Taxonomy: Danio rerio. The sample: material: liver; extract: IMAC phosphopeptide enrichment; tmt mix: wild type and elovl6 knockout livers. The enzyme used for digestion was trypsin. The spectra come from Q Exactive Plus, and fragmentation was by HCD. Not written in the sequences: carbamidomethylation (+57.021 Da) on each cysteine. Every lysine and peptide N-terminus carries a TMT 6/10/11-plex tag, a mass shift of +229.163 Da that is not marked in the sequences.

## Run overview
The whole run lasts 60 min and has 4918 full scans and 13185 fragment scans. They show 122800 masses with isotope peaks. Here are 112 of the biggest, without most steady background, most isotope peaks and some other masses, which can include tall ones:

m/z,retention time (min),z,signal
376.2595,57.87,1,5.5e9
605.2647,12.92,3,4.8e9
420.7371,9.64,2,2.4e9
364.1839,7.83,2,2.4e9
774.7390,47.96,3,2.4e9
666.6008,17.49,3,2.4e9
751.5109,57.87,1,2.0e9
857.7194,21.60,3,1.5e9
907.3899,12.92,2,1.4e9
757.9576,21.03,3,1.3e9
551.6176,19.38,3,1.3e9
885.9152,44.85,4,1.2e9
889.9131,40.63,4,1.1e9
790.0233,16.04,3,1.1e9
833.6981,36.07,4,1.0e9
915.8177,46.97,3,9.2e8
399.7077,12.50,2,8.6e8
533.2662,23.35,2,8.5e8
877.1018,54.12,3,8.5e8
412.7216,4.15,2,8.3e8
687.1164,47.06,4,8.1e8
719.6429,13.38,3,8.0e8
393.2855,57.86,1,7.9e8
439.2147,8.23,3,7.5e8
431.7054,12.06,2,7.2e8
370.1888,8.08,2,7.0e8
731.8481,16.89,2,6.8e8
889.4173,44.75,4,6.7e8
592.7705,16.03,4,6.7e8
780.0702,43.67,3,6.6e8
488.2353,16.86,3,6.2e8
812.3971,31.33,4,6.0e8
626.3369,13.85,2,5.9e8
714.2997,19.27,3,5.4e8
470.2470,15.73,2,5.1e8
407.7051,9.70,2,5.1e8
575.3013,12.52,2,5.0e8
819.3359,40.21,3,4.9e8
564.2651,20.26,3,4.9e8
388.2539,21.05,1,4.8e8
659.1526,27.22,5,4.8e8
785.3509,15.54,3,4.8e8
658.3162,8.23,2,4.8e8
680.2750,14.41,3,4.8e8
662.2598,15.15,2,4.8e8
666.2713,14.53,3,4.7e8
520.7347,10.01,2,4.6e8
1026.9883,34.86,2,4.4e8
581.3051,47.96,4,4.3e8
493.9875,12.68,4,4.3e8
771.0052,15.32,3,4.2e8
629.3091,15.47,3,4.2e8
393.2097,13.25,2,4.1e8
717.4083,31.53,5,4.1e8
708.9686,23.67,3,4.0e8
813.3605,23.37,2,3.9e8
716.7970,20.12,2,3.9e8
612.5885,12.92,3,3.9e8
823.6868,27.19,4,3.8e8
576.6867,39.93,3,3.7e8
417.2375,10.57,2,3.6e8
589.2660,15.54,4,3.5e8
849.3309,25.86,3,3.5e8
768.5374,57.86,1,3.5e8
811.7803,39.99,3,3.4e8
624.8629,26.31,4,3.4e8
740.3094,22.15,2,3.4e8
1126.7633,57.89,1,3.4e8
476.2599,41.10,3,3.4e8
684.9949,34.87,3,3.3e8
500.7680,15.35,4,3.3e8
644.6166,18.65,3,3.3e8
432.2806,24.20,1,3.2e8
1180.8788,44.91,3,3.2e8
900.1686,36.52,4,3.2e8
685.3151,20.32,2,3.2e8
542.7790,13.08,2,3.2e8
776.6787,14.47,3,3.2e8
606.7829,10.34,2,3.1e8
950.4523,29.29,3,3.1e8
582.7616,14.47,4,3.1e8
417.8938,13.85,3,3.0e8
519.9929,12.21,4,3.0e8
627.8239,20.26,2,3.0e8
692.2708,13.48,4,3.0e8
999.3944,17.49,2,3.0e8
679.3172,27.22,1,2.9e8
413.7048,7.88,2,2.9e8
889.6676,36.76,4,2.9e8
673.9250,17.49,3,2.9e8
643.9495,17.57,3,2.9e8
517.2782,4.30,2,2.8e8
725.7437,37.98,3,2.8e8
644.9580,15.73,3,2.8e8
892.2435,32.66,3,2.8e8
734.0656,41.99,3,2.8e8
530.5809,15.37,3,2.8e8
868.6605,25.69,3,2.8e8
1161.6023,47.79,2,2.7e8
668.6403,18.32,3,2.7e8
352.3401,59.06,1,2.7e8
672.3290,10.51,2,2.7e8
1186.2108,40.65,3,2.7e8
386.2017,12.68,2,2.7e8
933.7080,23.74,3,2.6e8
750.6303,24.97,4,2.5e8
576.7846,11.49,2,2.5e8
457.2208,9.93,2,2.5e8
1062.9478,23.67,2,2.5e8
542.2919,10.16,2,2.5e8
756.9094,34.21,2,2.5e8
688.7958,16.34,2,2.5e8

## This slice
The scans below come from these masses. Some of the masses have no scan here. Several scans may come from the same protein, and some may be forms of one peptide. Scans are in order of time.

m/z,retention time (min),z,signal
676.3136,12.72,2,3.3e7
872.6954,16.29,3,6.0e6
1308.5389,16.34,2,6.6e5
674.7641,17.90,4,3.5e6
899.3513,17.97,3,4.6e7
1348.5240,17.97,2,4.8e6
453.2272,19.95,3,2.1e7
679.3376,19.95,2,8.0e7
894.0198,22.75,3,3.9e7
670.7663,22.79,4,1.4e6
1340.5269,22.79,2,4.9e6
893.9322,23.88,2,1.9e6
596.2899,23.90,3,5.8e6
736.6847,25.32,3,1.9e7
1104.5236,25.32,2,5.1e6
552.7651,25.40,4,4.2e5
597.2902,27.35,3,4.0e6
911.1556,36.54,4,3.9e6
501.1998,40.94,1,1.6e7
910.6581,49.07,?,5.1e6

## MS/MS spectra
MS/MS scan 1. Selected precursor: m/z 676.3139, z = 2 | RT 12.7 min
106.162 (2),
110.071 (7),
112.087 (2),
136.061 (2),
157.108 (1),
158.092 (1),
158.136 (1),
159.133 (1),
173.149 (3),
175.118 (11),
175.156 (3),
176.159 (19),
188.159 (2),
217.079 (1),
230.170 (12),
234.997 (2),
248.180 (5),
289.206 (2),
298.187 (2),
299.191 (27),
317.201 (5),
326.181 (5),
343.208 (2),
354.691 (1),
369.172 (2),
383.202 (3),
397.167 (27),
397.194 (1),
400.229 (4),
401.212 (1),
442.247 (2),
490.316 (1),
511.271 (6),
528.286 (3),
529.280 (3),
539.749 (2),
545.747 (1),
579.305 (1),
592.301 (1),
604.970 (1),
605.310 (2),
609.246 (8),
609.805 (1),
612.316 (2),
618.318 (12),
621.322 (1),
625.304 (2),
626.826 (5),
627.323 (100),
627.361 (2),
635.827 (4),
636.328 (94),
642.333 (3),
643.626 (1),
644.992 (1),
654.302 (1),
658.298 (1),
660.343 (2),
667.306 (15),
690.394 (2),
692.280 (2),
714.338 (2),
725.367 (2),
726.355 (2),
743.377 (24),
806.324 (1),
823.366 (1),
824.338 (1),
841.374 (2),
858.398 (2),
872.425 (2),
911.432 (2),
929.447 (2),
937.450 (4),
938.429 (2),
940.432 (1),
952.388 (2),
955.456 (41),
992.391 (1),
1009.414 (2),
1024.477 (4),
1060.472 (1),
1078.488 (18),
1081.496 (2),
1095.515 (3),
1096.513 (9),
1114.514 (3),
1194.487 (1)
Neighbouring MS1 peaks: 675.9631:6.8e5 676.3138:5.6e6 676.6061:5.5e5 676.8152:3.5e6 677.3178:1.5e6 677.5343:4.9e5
Annotated peaks: {"175.118": "y1 +R", "343.208": "y3 +PA", "400.229": "y4 +G", "528.286": "y5 +Q", "642.333": "y6 +N", "743.377": "y7 +T", "858.398": "y8 +D", "955.456": "y9 +P", "397.167": "b1 +S[+79.9663]", "609.246": "b3 +PD", "824.338": "b5 +TN", "952.388": "b6 +Q", "1009.414": "b7 +G", "157.108": "y1-H2O", "158.092": "y1-NH3", "326.181": "y3-NH3", "383.202": "y4-NH3", "625.304": "y6-NH3", "725.367": "y7-H2O", "841.374": "y8-NH3", "937.450": "y9-H2O", "938.429": "y9-NH3", "511.271": "b3-H3PO4", "612.316": "b4-H3PO4", "692.280": "b4-H2O", "726.355": "b5-H3PO4", "806.324": "b5-H2O", "911.432": "b7-H3PO4", "992.391": "b7-NH3", "369.172": "a1", "627.323": "parent-H3PO4²⁺", "667.306": "parent-H2O²⁺", "217.079": "internal DT", "112.087": "immonium R-NH3", "230.170": "cleaved tag"}
Proposed sequence: S[+79.9663]PDTNQGPAR (confidence 99%)
From: ATPase MORC2 (morc2, Q68EG7)

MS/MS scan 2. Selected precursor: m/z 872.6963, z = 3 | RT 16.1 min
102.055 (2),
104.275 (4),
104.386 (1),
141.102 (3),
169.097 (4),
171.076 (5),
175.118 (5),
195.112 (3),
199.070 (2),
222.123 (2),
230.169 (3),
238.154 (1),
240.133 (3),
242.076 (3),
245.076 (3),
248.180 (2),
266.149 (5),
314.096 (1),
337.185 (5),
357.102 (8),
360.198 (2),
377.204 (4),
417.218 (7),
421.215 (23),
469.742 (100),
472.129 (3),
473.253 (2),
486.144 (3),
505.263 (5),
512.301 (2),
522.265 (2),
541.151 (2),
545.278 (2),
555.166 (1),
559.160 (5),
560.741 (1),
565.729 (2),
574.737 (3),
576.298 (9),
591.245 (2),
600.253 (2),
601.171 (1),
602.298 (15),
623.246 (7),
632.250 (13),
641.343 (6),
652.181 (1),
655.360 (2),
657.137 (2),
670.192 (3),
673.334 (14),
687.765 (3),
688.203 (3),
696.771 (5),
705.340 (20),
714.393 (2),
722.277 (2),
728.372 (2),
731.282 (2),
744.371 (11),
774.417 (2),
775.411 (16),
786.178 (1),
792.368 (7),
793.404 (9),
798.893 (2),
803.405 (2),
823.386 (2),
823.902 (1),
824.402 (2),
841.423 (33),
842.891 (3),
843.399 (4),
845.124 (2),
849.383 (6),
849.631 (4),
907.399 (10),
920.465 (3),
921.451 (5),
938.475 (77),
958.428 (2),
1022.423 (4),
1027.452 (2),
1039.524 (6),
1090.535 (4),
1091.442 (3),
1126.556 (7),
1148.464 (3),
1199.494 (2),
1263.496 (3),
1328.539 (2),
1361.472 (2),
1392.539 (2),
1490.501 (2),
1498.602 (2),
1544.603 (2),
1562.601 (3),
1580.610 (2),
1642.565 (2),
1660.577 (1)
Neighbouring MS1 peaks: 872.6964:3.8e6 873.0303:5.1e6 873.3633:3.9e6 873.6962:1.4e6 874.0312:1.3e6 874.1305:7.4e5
Annotated peaks: {"175.118": "y1 +R", "360.198": "y4 +GGA", "417.218": "y5 +G", "545.278": "y6 +Q", "602.298": "y7 +G", "673.334": "y8 +A", "744.371": "y9 +A", "841.423": "y10 +P", "421.215": "y10²⁺", "938.475": "y11 +P", "469.742": "y11²⁺", "1039.524": "y12 +T", "1126.556": "y13 +S", "377.204": "b1 +M[+15.9949]", "505.263": "b2 +Q", "576.298": "b3 +A", "705.340": "b4 +E", "792.368": "b5 +S", "907.399": "b6 +D", "1022.423": "b7 +D", "1361.472": "b10 +S[+79.9663]GD", "1490.501": "b11 +E", "824.402": "y10-NH3", "921.451": "y11-NH3", "512.301": "b3-CH4SO", "641.343": "b4-CH4SO", "728.372": "b5-CH4SO", "843.399": "b6-CH4SO", "958.428": "b7-CH4SO", "1091.442": "b8-H3PO4", "1148.464": "b9-H3PO4", "1263.496": "b10-H3PO4", "1392.539": "b11-H3PO4", "1580.610": "b13-H3PO4", "1660.577": "b13-H2O", "141.102": "internal PA-CO", "169.097": "internal PA", "195.112": "internal PP", "240.133": "internal PAA", "245.076": "internal DE", "266.149": "internal PPA", "337.185": "internal PPAA", "522.265": "internal PPAAGQ", "102.055": "immonium E", "230.169": "cleaved tag"}
Proposed sequence: M[+15.9949]QAESDDS[+79.9663]GDESTPPAAGQGGGAR (confidence 99%)
From: Oxysterol-binding protein (osbp, A0AB32TLT7)

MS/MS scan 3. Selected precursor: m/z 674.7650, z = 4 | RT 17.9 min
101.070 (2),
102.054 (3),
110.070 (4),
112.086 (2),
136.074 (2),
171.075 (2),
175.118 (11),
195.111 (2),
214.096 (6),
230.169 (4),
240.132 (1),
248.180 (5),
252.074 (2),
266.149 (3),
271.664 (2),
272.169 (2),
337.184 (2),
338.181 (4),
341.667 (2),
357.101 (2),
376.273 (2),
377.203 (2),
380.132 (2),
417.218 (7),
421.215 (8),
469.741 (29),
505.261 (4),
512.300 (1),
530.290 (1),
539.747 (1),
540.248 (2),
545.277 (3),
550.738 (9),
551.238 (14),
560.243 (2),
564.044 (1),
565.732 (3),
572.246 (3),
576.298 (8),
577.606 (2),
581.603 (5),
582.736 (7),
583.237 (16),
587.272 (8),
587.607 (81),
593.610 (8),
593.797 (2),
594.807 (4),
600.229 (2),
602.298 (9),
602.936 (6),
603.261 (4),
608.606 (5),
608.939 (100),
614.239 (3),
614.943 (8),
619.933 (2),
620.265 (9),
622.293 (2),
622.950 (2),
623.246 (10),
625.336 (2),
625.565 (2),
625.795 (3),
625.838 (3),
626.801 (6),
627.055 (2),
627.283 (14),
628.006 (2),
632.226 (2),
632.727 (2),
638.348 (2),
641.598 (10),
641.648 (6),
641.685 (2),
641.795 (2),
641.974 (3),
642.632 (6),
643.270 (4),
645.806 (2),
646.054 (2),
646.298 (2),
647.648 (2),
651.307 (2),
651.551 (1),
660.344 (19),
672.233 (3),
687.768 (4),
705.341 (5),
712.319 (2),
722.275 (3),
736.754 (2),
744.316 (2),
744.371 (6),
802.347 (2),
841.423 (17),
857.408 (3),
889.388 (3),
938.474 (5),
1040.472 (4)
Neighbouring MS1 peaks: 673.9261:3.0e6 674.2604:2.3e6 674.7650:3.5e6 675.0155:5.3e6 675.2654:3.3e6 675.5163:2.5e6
Relative to scan 2, the neutral mass is about 79.96 Da heavier. Recurring here: scan 2's y5, y6, y7, y9, y10, y10²⁺, y11 and y11²⁺.
Annotated peaks: {"175.118": "y1 +R", "417.218": "y5", "545.277": "y6 +Q", "602.298": "y7 +G", "744.371": "y9 +AA", "841.423": "y10 +P", "421.215": "y10²⁺", "938.474": "y11 +P", "469.741": "y11²⁺", "377.203": "b1 +M[+15.9949]", "505.261": "b2 +Q", "576.298": "b3 +A", "705.341": "b4 +E", "512.300": "b3-CH4SO", "889.388": "b6-H3PO4", "101.070": "immonium Q", "102.054": "immonium E", "112.086": "immonium R-NH3", "230.169": "cleaved tag"}
Proposed sequence: M[+15.9949]QAES[+79.9663]DDS[+79.9663]GDESTPPAAGQGGGAR (confidence 75%); else M[+15.9949]QAES[+79.9663]DDSGDEST[+79.9663]PPAAGQGGGAR (confidence 5%); else M[+15.9949]QAESDDSGDES[+79.9663]T[+79.9663]PPAAGQGGGAR (confidence 5%)
From: Oxysterol-binding protein (osbp, A0AB32TLT7)

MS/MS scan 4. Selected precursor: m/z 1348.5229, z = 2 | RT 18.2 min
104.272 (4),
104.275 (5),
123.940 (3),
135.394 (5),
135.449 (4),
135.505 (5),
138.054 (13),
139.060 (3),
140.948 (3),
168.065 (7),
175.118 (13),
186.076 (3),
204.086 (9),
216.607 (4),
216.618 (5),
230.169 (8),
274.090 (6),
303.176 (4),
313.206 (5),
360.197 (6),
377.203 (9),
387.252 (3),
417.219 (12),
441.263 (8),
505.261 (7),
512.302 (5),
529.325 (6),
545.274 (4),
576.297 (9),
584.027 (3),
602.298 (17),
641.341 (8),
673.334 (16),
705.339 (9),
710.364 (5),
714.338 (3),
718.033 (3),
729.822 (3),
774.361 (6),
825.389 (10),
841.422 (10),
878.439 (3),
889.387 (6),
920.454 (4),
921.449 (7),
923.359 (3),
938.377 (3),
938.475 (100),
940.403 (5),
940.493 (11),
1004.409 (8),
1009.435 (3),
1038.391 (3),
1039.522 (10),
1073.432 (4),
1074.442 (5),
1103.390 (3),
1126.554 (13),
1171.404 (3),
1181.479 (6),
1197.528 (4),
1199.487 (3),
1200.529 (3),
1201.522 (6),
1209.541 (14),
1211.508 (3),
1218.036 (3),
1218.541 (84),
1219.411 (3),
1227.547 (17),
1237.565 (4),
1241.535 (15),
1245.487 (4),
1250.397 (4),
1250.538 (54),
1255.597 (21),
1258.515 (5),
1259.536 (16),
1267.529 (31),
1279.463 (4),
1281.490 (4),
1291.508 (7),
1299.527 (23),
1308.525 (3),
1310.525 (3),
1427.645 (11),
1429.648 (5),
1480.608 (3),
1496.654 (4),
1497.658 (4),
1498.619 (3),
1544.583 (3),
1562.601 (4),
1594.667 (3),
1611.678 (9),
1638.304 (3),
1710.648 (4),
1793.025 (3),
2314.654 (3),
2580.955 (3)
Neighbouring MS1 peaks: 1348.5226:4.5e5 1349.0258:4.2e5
Against scan 2, this peptide measures about 79.96 Da heavier. The peaks in common include that scan's y5, y6, y7, y8, y10, y11, y12 and y13.
Annotated peaks: {"175.118": "y1 +R", "303.176": "y3 +GA", "360.197": "y4 +G", "417.219": "y5 +G", "545.274": "y6 +Q", "602.298": "y7 +G", "673.334": "y8 +A", "841.422": "y10 +PA", "938.475": "y11 +P", "1039.522": "y12 +T", "1126.554": "y13 +S", "1255.597": "y14 +E", "1427.645": "y16 +GD", "377.203": "b1 +M[+15.9949]", "505.261": "b2 +Q", "576.297": "b3 +A", "705.339": "b4 +E", "921.449": "y11-NH3", "1496.654": "y17-H3PO4", "1611.678": "y18-H3PO4", "441.263": "b2-CH4SO", "512.302": "b3-CH4SO", "641.341": "b4-CH4SO", "774.361": "b5-H3PO4", "889.387": "b6-H3PO4", "1004.409": "b7-H3PO4", "1038.391": "b7-CH4SO", "1171.404": "b8-H3PO4", "1299.527": "parent-H3PO4²⁺", "230.169": "cleaved tag", "1497.658": "y17-H3PO4 M+1"}
Proposed sequence: M[+15.9949]QAES[+79.9663]DDS[+79.9663]GDESTPPAAGQGGGAR (confidence 99%)
From: Oxysterol-binding protein (osbp, A0AB32TLT7)

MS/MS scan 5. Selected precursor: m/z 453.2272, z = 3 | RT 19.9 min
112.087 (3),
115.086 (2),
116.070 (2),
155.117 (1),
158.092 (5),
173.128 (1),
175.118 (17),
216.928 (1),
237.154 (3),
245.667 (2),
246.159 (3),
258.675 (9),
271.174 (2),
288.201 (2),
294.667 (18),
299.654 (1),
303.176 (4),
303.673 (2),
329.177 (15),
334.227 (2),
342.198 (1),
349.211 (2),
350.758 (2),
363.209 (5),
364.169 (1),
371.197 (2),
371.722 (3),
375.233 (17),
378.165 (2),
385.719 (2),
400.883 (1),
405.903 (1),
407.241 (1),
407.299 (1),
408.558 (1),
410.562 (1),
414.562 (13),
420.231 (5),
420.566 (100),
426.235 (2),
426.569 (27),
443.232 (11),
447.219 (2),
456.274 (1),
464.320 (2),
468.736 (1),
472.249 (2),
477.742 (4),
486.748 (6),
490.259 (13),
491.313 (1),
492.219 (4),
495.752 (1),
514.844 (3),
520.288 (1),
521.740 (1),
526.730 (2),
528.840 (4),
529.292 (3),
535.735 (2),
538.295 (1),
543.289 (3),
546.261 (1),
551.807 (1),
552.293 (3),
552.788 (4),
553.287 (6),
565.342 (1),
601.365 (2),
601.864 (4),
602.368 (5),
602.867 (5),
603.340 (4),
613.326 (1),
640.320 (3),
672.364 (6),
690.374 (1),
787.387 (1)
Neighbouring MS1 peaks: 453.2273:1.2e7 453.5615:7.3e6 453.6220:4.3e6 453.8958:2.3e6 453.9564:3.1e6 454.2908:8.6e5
Annotated peaks: {"175.118": "y1 +R", "288.201": "y2 +L", "375.233": "y3 +S", "490.259": "y4 +D", "603.340": "y5 +L", "237.154": "b2²⁺ +SR", "294.667": "b3²⁺ +D", "378.165": "b4²⁺ +S[+79.9663]", "492.219": "b6²⁺ +LD", "535.735": "b7²⁺ +S", "158.092": "y1-NH3", "271.174": "y2-NH3", "472.249": "y4-H2O", "672.364": "y6-H3PO4", "787.387": "y7-H3PO4", "456.274": "b2-NH3", "329.177": "b4-H3PO4²⁺", "385.719": "b5-H3PO4²⁺", "443.232": "b6-H3PO4²⁺", "486.748": "b7-H3PO4²⁺", "526.730": "b7-H2O²⁺", "543.289": "b8-H3PO4²⁺", "420.566": "parent-H3PO4³⁺", "447.219": "parent-H2O³⁺", "112.087": "immonium R-NH3"}
Proposed sequence: SRDS[+79.9663]LDSLR (confidence 99%)
From: Adenylosuccinate synthetase (adssl, A0A8M1P7Y0)

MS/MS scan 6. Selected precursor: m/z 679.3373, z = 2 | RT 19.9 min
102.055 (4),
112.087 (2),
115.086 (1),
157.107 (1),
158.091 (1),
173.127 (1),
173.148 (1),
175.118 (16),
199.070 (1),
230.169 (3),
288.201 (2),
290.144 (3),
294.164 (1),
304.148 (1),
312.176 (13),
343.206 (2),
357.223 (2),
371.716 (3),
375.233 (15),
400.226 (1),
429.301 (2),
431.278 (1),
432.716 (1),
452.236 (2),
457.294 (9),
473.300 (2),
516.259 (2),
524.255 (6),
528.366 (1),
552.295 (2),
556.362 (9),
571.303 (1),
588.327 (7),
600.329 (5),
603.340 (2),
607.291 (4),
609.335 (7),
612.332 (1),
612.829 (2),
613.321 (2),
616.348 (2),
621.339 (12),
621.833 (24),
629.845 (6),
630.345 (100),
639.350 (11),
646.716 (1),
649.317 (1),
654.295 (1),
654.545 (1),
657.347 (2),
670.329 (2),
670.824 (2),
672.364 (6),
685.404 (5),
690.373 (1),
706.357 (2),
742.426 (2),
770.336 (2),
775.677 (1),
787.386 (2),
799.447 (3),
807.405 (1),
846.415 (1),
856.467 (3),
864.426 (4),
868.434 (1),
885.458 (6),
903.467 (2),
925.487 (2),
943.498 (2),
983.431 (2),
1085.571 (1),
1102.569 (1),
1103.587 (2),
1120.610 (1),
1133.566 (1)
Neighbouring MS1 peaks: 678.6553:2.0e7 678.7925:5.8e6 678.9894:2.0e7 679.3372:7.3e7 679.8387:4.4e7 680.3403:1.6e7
Same neutral mass as scan 5, in a different charge state and at about the same time. Shared peaks include that scan's y1, y2, y3 and y5.
Annotated peaks: {"175.118": "y1 +R", "288.201": "y2 +L", "375.233": "y3 +S", "603.340": "y5 +LD", "770.336": "y6 +S[+79.9663]", "473.300": "b2 +SR", "588.327": "b3 +D", "983.431": "b6 +S[+79.9663]LD", "157.107": "y1-H2O", "158.091": "y1-NH3", "357.223": "y3-H2O", "672.364": "y6-H3PO4", "787.386": "y7-H3PO4", "943.498": "y8-H3PO4", "571.303": "b3-NH3", "657.347": "b4-H3PO4", "885.458": "b6-H3PO4", "1085.571": "b8-H3PO4", "630.345": "parent-H3PO4²⁺", "670.329": "parent-H2O²⁺", "670.824": "parent-NH3²⁺", "112.087": "immonium R-NH3", "230.169": "cleaved tag"}
Proposed sequence: SRDS[+79.9663]LDSLR (confidence 99%)
From: Adenylosuccinate synthetase (adssl, A0A8M1P7Y0)

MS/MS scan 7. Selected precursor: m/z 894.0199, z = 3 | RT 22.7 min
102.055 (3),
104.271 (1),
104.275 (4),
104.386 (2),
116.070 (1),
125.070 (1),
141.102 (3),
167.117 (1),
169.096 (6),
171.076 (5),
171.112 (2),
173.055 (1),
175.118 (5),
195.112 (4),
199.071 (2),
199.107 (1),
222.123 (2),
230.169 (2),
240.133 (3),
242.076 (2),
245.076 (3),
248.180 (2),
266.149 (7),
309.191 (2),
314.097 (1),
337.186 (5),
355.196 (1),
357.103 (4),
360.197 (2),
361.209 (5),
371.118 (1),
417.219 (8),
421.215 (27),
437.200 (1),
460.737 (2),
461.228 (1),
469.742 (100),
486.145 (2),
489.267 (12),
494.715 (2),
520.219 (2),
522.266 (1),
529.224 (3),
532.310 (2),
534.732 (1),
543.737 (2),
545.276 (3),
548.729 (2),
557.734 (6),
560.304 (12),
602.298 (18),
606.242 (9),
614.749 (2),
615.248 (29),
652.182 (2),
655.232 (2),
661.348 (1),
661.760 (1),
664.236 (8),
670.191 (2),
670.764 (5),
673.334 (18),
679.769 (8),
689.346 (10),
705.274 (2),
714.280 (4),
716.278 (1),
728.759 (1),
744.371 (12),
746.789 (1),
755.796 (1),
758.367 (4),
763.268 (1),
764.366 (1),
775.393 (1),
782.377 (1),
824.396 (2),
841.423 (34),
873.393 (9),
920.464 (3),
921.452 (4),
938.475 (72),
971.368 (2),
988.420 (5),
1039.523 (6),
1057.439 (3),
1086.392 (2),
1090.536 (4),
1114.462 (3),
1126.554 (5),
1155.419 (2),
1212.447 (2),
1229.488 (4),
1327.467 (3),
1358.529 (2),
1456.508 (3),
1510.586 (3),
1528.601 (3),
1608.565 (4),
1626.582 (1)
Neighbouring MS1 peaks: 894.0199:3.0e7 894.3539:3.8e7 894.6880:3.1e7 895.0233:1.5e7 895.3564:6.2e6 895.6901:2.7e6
Relative to scan 4, the neutral mass is about 15.99 Da lighter. Shared peaks include scan 4's y5, y6, y7, y8, y10, y11, y12 and y13. Shifted by that mass: that scan's b1 to 361.209, b2 to 489.267, b3 to 560.304, b4 to 689.346.
Annotated peaks: {"175.118": "y1 +R", "360.197": "y4 +GGA", "417.219": "y5 +G", "545.276": "y6 +Q", "602.298": "y7 +G", "673.334": "y8 +A", "744.371": "y9 +A", "841.423": "y10 +P", "421.215": "y10²⁺", "938.475": "y11 +P", "469.742": "y11²⁺", "1039.523": "y12 +T", "1126.554": "y13 +S", "361.209": "b1 +M", "489.267": "b2 +Q", "560.304": "b3 +A", "689.346": "b4 +E", "971.368": "b6 +S[+79.9663]D", "1086.392": "b7 +D", "824.396": "y10-NH3", "921.452": "y11-NH3", "461.228": "y11-NH3²⁺", "758.367": "b5-H3PO4", "873.393": "b6-H3PO4", "988.420": "b7-H3PO4", "1155.419": "b8-H3PO4", "1212.447": "b9-H3PO4", "1327.467": "b10-H3PO4", "1456.508": "b11-H3PO4", "532.310": "a3", "661.348": "a4", "141.102": "internal PA-CO", "167.117": "internal PP-CO", "169.096": "internal PA", "171.112": "internal TP-CO", "173.055": "internal GD", "195.112": "internal PP", "199.107": "internal TP", "240.133": "internal PAA", "245.076": "internal DE", "266.149": "internal PPA", "337.186": "internal PPAA", "522.266": "internal PPAAGQ", "102.055": "immonium E", "230.169": "cleaved tag"}
Proposed sequence: MQAES[+79.9663]DDS[+79.9663]GDESTPPAAGQGGGAR (confidence 99%)
From: Oxysterol-binding protein (osbp, A0AB32TLT7)

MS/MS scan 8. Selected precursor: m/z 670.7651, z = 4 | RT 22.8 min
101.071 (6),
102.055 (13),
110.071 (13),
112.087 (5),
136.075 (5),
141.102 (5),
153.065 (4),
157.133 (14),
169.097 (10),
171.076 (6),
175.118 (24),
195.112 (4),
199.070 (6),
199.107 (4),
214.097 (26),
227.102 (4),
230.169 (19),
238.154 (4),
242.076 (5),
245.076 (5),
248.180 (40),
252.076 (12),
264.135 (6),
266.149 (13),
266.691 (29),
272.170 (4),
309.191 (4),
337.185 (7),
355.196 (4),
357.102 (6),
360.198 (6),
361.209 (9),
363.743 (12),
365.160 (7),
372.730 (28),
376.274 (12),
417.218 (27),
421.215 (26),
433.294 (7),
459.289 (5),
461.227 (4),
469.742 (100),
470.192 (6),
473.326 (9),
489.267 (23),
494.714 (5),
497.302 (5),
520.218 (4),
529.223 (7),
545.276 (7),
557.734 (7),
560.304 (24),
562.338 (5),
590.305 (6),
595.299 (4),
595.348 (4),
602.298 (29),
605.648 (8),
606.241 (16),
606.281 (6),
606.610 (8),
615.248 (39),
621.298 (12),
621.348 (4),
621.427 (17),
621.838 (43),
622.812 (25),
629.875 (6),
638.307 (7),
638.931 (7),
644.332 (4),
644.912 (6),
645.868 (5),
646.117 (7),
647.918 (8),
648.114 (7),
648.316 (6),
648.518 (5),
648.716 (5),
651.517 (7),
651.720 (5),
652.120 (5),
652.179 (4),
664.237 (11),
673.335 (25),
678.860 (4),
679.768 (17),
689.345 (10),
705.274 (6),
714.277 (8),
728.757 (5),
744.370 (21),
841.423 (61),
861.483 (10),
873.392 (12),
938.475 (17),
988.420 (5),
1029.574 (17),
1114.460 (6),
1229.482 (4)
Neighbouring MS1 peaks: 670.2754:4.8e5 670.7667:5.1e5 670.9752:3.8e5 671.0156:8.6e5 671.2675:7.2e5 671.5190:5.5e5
Same neutral mass as scan 7, at another charge and at about the same time. The peaks in common include scan 7's y6, y7, y8, y9, y10, y10²⁺, y11 and y11²⁺.
Annotated peaks: {"175.118": "y1 +R", "360.198": "y4 +GGA", "417.218": "y5 +G", "545.276": "y6 +Q", "602.298": "y7 +G", "673.335": "y8 +A", "744.370": "y9 +A", "841.423": "y10 +P", "421.215": "y10²⁺", "938.475": "y11 +P", "469.742": "y11²⁺", "361.209": "b1 +M", "489.267": "b2 +Q", "560.304": "b3 +A", "689.345": "b4 +E", "461.227": "y11-NH3²⁺", "873.392": "b6-H3PO4", "988.420": "b7-H3PO4", "266.149": "internal PPA", "337.185": "internal PPAA", "101.071": "immonium Q", "102.055": "immonium E", "112.087": "immonium R-NH3", "230.169": "cleaved tag"}
Proposed sequence: MQAES[+79.9663]DDS[+79.9663]GDESTPPAAGQGGGAR (confidence 95%)
From: Oxysterol-binding protein (osbp, A0AB32TLT7)

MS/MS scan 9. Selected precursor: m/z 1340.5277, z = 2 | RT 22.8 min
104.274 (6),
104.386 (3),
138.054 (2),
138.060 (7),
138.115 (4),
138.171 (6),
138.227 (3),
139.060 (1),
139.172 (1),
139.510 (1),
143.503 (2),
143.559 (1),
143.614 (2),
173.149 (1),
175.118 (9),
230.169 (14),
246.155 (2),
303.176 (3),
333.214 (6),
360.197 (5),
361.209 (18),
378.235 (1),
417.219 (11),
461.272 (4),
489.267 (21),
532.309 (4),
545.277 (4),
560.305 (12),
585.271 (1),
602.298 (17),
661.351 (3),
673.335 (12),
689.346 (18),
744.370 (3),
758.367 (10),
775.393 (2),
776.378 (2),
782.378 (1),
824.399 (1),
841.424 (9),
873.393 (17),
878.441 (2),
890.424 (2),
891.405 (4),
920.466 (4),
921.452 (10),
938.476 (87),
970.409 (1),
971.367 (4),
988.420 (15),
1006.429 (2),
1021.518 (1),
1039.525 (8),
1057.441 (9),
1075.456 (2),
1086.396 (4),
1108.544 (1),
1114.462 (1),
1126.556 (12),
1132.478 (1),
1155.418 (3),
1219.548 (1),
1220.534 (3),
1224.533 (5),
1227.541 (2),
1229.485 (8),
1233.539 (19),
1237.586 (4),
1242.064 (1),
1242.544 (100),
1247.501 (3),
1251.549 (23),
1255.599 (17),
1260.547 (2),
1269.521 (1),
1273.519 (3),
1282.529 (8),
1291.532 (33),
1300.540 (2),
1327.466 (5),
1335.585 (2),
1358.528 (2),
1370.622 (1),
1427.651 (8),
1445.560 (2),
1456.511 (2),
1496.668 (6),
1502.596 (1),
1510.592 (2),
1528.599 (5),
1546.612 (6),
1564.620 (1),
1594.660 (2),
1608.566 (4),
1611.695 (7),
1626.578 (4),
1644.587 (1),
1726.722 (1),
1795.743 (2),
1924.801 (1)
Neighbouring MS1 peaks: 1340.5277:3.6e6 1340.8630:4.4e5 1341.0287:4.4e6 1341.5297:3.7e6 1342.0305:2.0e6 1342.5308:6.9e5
Same neutral mass as scan 7, at another charge and at about the same time. Recurring here: that scan's y6, y7, y8, y9, y10, y11, y12 and y13.
Annotated peaks: {"175.118": "y1 +R", "246.155": "y2 +A", "303.176": "y3 +G", "360.197": "y4 +G", "417.219": "y5 +G", "545.277": "y6 +Q", "602.298": "y7 +G", "673.335": "y8 +A", "744.370": "y9 +A", "841.424": "y10 +P", "938.476": "y11 +P", "1039.525": "y12 +T", "1126.556": "y13 +S", "1255.599": "y14 +E", "1370.622": "y15 +D", "1427.651": "y16 +G", "361.209": "b1 +M", "489.267": "b2 +Q", "560.305": "b3 +A", "689.346": "b4 +E", "971.367": "b6 +S[+79.9663]D", "1086.396": "b7 +D", "585.271": "y7-NH3", "824.399": "y10-NH3", "921.452": "y11-NH3", "1021.518": "y12-H2O", "1108.544": "y13-H2O", "1237.586": "y14-H2O", "1496.668": "y17-H3PO4", "1611.695": "y18-H3PO4", "1726.722": "y19-H3PO4", "758.367": "b5-H3PO4", "873.393": "b6-H3PO4", "988.420": "b7-H3PO4", "1155.418": "b8-H3PO4", "1327.466": "b10-H3PO4", "1456.511": "b11-H3PO4", "1644.587": "b13-H3PO4", "333.214": "a1", "461.272": "a2", "532.309": "a3", "661.351": "a4", "1291.532": "parent-H3PO4²⁺", "230.169": "cleaved tag"}
Proposed sequence: MQAES[+79.9663]DDS[+79.9663]GDESTPPAAGQGGGAR (confidence 99%)
From: Oxysterol-binding protein (osbp, A0AB32TLT7)

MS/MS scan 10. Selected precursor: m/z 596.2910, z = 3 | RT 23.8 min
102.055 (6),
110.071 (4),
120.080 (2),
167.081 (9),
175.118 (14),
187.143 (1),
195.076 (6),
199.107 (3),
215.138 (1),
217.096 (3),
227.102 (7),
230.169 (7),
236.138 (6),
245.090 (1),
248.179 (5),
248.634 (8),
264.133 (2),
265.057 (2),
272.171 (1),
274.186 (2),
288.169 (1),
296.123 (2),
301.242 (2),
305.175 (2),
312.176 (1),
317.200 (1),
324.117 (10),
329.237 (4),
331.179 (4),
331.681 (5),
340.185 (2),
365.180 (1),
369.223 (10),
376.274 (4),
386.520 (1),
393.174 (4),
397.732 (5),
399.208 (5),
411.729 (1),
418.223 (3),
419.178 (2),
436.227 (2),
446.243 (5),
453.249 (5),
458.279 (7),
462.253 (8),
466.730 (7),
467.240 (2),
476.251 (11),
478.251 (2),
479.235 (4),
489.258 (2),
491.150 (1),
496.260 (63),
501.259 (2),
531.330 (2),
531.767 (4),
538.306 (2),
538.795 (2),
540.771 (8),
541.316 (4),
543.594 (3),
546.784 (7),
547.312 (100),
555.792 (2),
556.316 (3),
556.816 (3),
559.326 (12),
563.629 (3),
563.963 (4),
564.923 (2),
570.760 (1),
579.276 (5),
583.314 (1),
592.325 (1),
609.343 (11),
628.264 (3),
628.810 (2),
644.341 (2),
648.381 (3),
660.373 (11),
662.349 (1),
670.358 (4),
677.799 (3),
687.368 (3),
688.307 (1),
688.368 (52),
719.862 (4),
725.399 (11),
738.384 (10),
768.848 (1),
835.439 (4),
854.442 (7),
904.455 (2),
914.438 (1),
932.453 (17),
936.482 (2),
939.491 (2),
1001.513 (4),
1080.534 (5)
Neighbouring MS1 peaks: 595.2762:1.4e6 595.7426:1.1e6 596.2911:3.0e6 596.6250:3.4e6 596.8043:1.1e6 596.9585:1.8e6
Annotated peaks: {"175.118": "y1 +R", "312.176": "y2 +H", "399.208": "y3 +S", "496.260": "y4 +P", "248.634": "y4²⁺", "609.343": "y5 +I", "305.175": "y5²⁺", "738.384": "y6 +E", "835.439": "y7 +P", "418.223": "y7²⁺", "329.237": "b1 +V", "458.279": "b2 +E", "559.326": "b3 +T", "688.368": "b4 +E", "478.251": "y4-H2O", "479.235": "y4-NH3", "904.455": "y8-H3PO4", "1001.513": "y9-H3PO4", "501.259": "y9-H3PO4²⁺", "541.316": "b3-H2O", "670.358": "b4-H2O", "854.442": "b6-H3PO4", "1080.534": "b8-H3PO4", "301.242": "a1", "531.330": "a3", "660.373": "a4", "563.629": "parent-H3PO4³⁺", "340.185": "internal PEI", "491.150": "internal EPS[+79.9663]P", "102.055": "immonium E", "110.071": "immonium H", "230.169": "cleaved tag", "563.963": "parent-H3PO4³⁺ M+1"}
Proposed sequence: VETEPS[+79.9663]PEIPSHR (confidence 99%)
From: AF4/FMR2 family member 4 isoform X1 (aff4, A0AC58IBK7)

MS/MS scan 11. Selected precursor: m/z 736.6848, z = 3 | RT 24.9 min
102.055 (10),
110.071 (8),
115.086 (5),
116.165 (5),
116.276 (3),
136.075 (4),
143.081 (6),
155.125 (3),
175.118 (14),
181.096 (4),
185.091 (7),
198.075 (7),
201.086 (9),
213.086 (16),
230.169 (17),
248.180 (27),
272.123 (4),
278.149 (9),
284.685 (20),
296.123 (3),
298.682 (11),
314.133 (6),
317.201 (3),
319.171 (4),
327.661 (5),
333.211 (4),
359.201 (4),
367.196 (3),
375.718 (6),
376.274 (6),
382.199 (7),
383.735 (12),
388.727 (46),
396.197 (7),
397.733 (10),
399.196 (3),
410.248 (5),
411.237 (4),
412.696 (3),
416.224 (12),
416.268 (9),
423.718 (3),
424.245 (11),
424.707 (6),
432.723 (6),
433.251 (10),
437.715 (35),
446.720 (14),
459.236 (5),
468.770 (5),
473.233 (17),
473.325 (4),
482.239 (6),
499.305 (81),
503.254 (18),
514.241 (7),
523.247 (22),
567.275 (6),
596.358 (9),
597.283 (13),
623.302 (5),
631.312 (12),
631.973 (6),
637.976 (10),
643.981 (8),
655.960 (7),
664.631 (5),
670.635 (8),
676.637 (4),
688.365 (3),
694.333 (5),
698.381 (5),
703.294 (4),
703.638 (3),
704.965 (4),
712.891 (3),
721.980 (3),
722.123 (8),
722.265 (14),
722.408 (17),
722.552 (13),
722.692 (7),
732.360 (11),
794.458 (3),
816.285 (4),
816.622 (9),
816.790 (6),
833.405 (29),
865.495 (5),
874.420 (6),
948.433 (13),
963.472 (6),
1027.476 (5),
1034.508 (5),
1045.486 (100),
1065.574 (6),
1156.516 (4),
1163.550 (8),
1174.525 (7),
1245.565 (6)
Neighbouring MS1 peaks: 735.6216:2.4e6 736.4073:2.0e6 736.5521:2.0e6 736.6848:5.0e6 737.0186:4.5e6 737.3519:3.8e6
Annotated peaks: {"175.118": "y1 +R", "359.201": "y3 +PS", "416.224": "y4 +G", "503.254": "y5 +S", "631.312": "y6 +Q", "732.360": "y7 +T", "833.405": "y8 +T", "948.433": "y9 +D", "1045.486": "y10 +P", "523.247": "y10²⁺", "1174.525": "y11 +E", "1245.565": "y12 +A", "317.201": "b1 +S", "416.268": "b2 +V", "597.283": "b3 +T[+79.9663]", "694.333": "b4 +P", "963.472": "b7 +PTA", "1034.508": "b8 +A", "1163.550": "b9 +E", "399.196": "y4-NH3", "1027.476": "y10-H2O", "514.241": "y10-H2O²⁺", "1156.516": "y11-H2O", "499.305": "b3-H3PO4", "596.358": "b4-H3PO4", "794.458": "b6-H3PO4", "874.420": "b6-H2O", "865.495": "b7-H3PO4", "1065.574": "b9-H3PO4", "115.086": "internal AA-CO", "143.081": "internal AA", "185.091": "internal PS", "201.086": "internal AE", "213.086": "internal PD", "272.123": "internal AAE", "296.123": "internal PDT-H2O", "314.133": "internal PDT", "367.196": "internal PPTA", "567.275": "internal PPTAAE", "102.055": "immonium E", "230.169": "cleaved tag"}
Proposed sequence: SVT[+79.9663]PPTAAEPDTTQSGPSR (confidence 99%)
From: ATPase MORC2 (morc2, Q68EG7)

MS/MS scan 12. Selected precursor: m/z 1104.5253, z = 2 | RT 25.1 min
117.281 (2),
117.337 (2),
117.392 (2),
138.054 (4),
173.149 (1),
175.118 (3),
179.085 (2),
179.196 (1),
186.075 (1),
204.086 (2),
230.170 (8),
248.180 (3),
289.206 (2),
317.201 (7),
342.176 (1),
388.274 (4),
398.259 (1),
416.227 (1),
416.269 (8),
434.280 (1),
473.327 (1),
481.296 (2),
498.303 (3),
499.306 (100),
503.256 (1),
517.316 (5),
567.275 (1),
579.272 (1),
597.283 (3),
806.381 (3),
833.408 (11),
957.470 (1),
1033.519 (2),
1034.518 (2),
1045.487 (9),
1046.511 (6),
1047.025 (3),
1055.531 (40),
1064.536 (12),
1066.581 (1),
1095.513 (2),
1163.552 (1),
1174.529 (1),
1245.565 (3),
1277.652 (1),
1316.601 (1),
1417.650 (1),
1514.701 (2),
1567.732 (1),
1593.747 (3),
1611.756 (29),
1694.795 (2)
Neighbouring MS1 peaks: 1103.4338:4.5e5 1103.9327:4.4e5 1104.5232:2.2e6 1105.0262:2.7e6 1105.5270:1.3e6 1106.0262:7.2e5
Same neutral mass as scan 11, in a different charge state and at about the same time. Shared peaks include scan 11's b9, y1, y4, y5, y8, y10, y11 and y12.
Annotated peaks: {"175.118": "y1 +R", "416.227": "y4 +GPS", "503.256": "y5 +S", "833.408": "y8 +TTQ", "1045.487": "y10 +PD", "1174.529": "y11 +E", "1245.565": "y12 +A", "1316.601": "y13 +A", "1417.650": "y14 +T", "1514.701": "y15 +P", "1611.756": "y16 +P", "806.381": "y16²⁺", "317.201": "b1 +S", "416.269": "b2 +V", "597.283": "b3 +T[+79.9663]", "1163.552": "b9", "342.176": "y3-NH3", "1593.747": "y16-H2O", "1694.795": "y17-H3PO4", "398.259": "b2-H2O", "499.306": "b3-H3PO4", "579.272": "b3-H2O", "1277.652": "b11-H3PO4", "289.206": "a1", "388.274": "a2", "1055.531": "parent-H3PO4²⁺", "1095.513": "parent-H2O²⁺", "567.275": "internal PPTAAE", "230.170": "cleaved tag"}
Proposed sequence: SVT[+79.9663]PPTAAEPDTTQSGPSR (confidence 99%)
From: ATPase MORC2 (morc2, Q68EG7)

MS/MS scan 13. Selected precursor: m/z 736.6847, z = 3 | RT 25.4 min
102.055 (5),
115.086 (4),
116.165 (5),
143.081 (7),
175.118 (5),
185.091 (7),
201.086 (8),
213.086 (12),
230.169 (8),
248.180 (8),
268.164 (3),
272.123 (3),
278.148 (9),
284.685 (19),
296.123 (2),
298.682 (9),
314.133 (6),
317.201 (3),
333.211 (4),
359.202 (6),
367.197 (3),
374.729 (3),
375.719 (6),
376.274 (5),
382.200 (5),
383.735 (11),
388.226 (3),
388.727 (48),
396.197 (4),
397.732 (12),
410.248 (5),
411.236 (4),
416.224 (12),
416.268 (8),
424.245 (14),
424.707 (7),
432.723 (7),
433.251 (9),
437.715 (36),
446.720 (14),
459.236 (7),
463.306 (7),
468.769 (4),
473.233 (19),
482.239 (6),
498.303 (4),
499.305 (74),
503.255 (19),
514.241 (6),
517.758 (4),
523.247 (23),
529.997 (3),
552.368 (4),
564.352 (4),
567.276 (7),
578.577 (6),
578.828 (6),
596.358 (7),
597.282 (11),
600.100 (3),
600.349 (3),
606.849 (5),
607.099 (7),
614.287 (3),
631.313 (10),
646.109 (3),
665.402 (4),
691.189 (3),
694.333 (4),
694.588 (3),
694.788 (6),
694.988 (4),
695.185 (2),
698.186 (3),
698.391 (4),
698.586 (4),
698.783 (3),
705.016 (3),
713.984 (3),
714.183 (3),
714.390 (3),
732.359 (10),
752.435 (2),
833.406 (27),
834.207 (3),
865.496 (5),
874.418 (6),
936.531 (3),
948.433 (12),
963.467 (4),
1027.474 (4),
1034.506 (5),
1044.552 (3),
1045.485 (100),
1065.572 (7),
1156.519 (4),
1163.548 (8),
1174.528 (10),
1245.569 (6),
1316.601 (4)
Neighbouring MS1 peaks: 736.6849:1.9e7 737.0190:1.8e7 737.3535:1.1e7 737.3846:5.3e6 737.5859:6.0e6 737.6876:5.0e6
Same precursor as scan 11. Shared peaks include that scan's y6, y7, y8, y9, y10, y10²⁺, y11 and y12.
Annotated peaks: {"175.118": "y1 +R", "359.202": "y3 +PS", "416.224": "y4 +G", "503.255": "y5 +S", "631.313": "y6 +Q", "732.359": "y7 +T", "833.406": "y8 +T", "948.433": "y9 +D", "1045.485": "y10 +P", "523.247": "y10²⁺", "1174.528": "y11 +E", "1245.569": "y12 +A", "1316.601": "y13 +A", "317.201": "b1 +S", "416.268": "b2 +V", "597.282": "b3 +T[+79.9663]", "694.333": "b4 +P", "963.467": "b7 +PTA", "1034.506": "b8 +A", "1163.548": "b9 +E", "614.287": "y6-NH3", "1027.474": "y10-H2O", "514.241": "y10-H2O²⁺", "1156.519": "y11-H2O", "499.305": "b3-H3PO4", "596.358": "b4-H3PO4", "874.418": "b6-H2O", "865.496": "b7-H3PO4", "936.531": "b8-H3PO4", "1065.572": "b9-H3PO4", "115.086": "internal AA-CO", "143.081": "internal AA", "185.091": "internal PS", "201.086": "internal AE", "213.086": "internal PD", "272.123": "internal AAE", "296.123": "internal PDT-H2O", "314.133": "internal PDT", "367.197": "internal PPTA", "567.276": "internal PPTAAE", "102.055": "immonium E", "230.169": "cleaved tag"}
Proposed sequence: SVT[+79.9663]PPTAAEPDTTQSGPSR (confidence 99%)
From: ATPase MORC2 (morc2, Q68EG7)

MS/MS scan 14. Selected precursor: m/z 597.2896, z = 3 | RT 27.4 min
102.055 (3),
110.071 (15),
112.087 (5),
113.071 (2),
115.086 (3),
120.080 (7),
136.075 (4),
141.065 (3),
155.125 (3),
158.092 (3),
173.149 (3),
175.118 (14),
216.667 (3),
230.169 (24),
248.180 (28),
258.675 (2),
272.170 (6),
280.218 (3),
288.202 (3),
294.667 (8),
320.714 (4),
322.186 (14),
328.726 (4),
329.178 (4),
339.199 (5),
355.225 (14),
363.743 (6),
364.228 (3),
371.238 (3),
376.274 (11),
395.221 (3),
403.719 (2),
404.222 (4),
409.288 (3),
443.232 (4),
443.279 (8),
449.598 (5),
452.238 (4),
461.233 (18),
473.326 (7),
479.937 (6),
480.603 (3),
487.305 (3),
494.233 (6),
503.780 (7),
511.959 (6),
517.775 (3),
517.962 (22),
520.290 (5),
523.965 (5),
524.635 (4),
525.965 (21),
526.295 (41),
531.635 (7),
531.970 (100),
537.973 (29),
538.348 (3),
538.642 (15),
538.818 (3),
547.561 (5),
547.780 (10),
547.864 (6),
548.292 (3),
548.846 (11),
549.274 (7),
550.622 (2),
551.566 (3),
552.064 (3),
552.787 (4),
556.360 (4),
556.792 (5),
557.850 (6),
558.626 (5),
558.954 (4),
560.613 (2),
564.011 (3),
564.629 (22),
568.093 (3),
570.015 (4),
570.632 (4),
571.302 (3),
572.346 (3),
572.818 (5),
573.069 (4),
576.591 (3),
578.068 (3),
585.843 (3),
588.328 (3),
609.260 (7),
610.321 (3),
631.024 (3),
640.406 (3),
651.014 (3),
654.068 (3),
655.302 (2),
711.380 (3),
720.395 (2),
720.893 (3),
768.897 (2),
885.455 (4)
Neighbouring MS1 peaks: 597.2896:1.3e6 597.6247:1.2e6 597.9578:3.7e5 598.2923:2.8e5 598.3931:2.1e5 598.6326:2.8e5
Annotated peaks: {"175.118": "y1 +R", "272.170": "y2 +P", "371.238": "y3 +V", "320.714": "y5²⁺ +LR", "588.328": "b3 +SRD", "294.667": "b3²⁺", "158.092": "y1-NH3", "355.225": "y6-H3PO4²⁺", "571.302": "b3-NH3", "329.178": "b4-H3PO4²⁺", "885.455": "b6-H3PO4", "443.232": "b6-H3PO4²⁺", "564.629": "parent-H3PO4³⁺", "112.087": "immonium R-NH3", "230.169": "cleaved tag"}
Proposed sequence: SRDS[+79.9663]LDS[+79.9663]LRVPR (confidence 90%)
From: Adenylosuccinate synthetase (adssl, A0A8M1P7Y0)

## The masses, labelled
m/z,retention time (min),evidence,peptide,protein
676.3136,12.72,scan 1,S[+79.9663]PDTNQGPAR,morc2
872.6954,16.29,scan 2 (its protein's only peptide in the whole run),M[+15.9949]QAESDDS[+79.9663]GDESTPPAAGQGGGAR,osbp (rests on one peptide)
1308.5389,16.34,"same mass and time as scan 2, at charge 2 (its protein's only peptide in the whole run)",M[+15.9949]QAESDDS[+79.9663]GDESTPPAAGQGGGAR,osbp (rests on one peptide)
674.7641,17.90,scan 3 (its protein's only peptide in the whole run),M[+15.9949]QAES[+79.9663]DDS[+79.9663]GDESTPPAAGQGGGAR (site uncertain),osbp (rests on one peptide)
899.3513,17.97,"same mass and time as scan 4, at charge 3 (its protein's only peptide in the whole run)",M[+15.9949]QAES[+79.9663]DDS[+79.9663]GDESTPPAAGQGGGAR,osbp (rests on one peptide)
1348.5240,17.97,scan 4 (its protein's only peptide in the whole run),M[+15.9949]QAES[+79.9663]DDS[+79.9663]GDESTPPAAGQGGGAR,osbp (rests on one peptide)
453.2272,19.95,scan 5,SRDS[+79.9663]LDSLR,adssl
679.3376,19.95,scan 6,SRDS[+79.9663]LDSLR,adssl
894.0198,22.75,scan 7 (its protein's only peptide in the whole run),MQAES[+79.9663]DDS[+79.9663]GDESTPPAAGQGGGAR,osbp (rests on one peptide)
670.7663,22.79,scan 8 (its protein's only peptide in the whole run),MQAES[+79.9663]DDS[+79.9663]GDESTPPAAGQGGGAR,osbp (rests on one peptide)
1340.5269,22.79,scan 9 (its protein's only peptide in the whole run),MQAES[+79.9663]DDS[+79.9663]GDESTPPAAGQGGGAR,osbp (rests on one peptide)
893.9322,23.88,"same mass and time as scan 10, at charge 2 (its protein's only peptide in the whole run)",VETEPS[+79.9663]PEIPSHR,aff4 (rests on one peptide)
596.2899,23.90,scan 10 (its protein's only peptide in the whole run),VETEPS[+79.9663]PEIPSHR,aff4 (rests on one peptide)
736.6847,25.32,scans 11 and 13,SVT[+79.9663]PPTAAEPDTTQSGPSR,morc2
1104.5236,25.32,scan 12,SVT[+79.9663]PPTAAEPDTTQSGPSR,morc2
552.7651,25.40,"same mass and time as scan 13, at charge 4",SVT[+79.9663]PPTAAEPDTTQSGPSR,morc2
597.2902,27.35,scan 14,SRDS[+79.9663]LDS[+79.9663]LRVPR,adssl
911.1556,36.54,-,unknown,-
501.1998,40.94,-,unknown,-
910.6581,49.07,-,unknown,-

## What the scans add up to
- Scans 1, 11, 12 and 13: 2 peptides of ATPase MORC2 (morc2, Q68EG7). These scans cover residues 880-908 of its 1035 residues.
- Scans 5, 6 and 14: 2 peptides of Adenylosuccinate synthetase (adssl, A0A8M1P7Y0). These scans cover residues 25-36 of its 468 residues.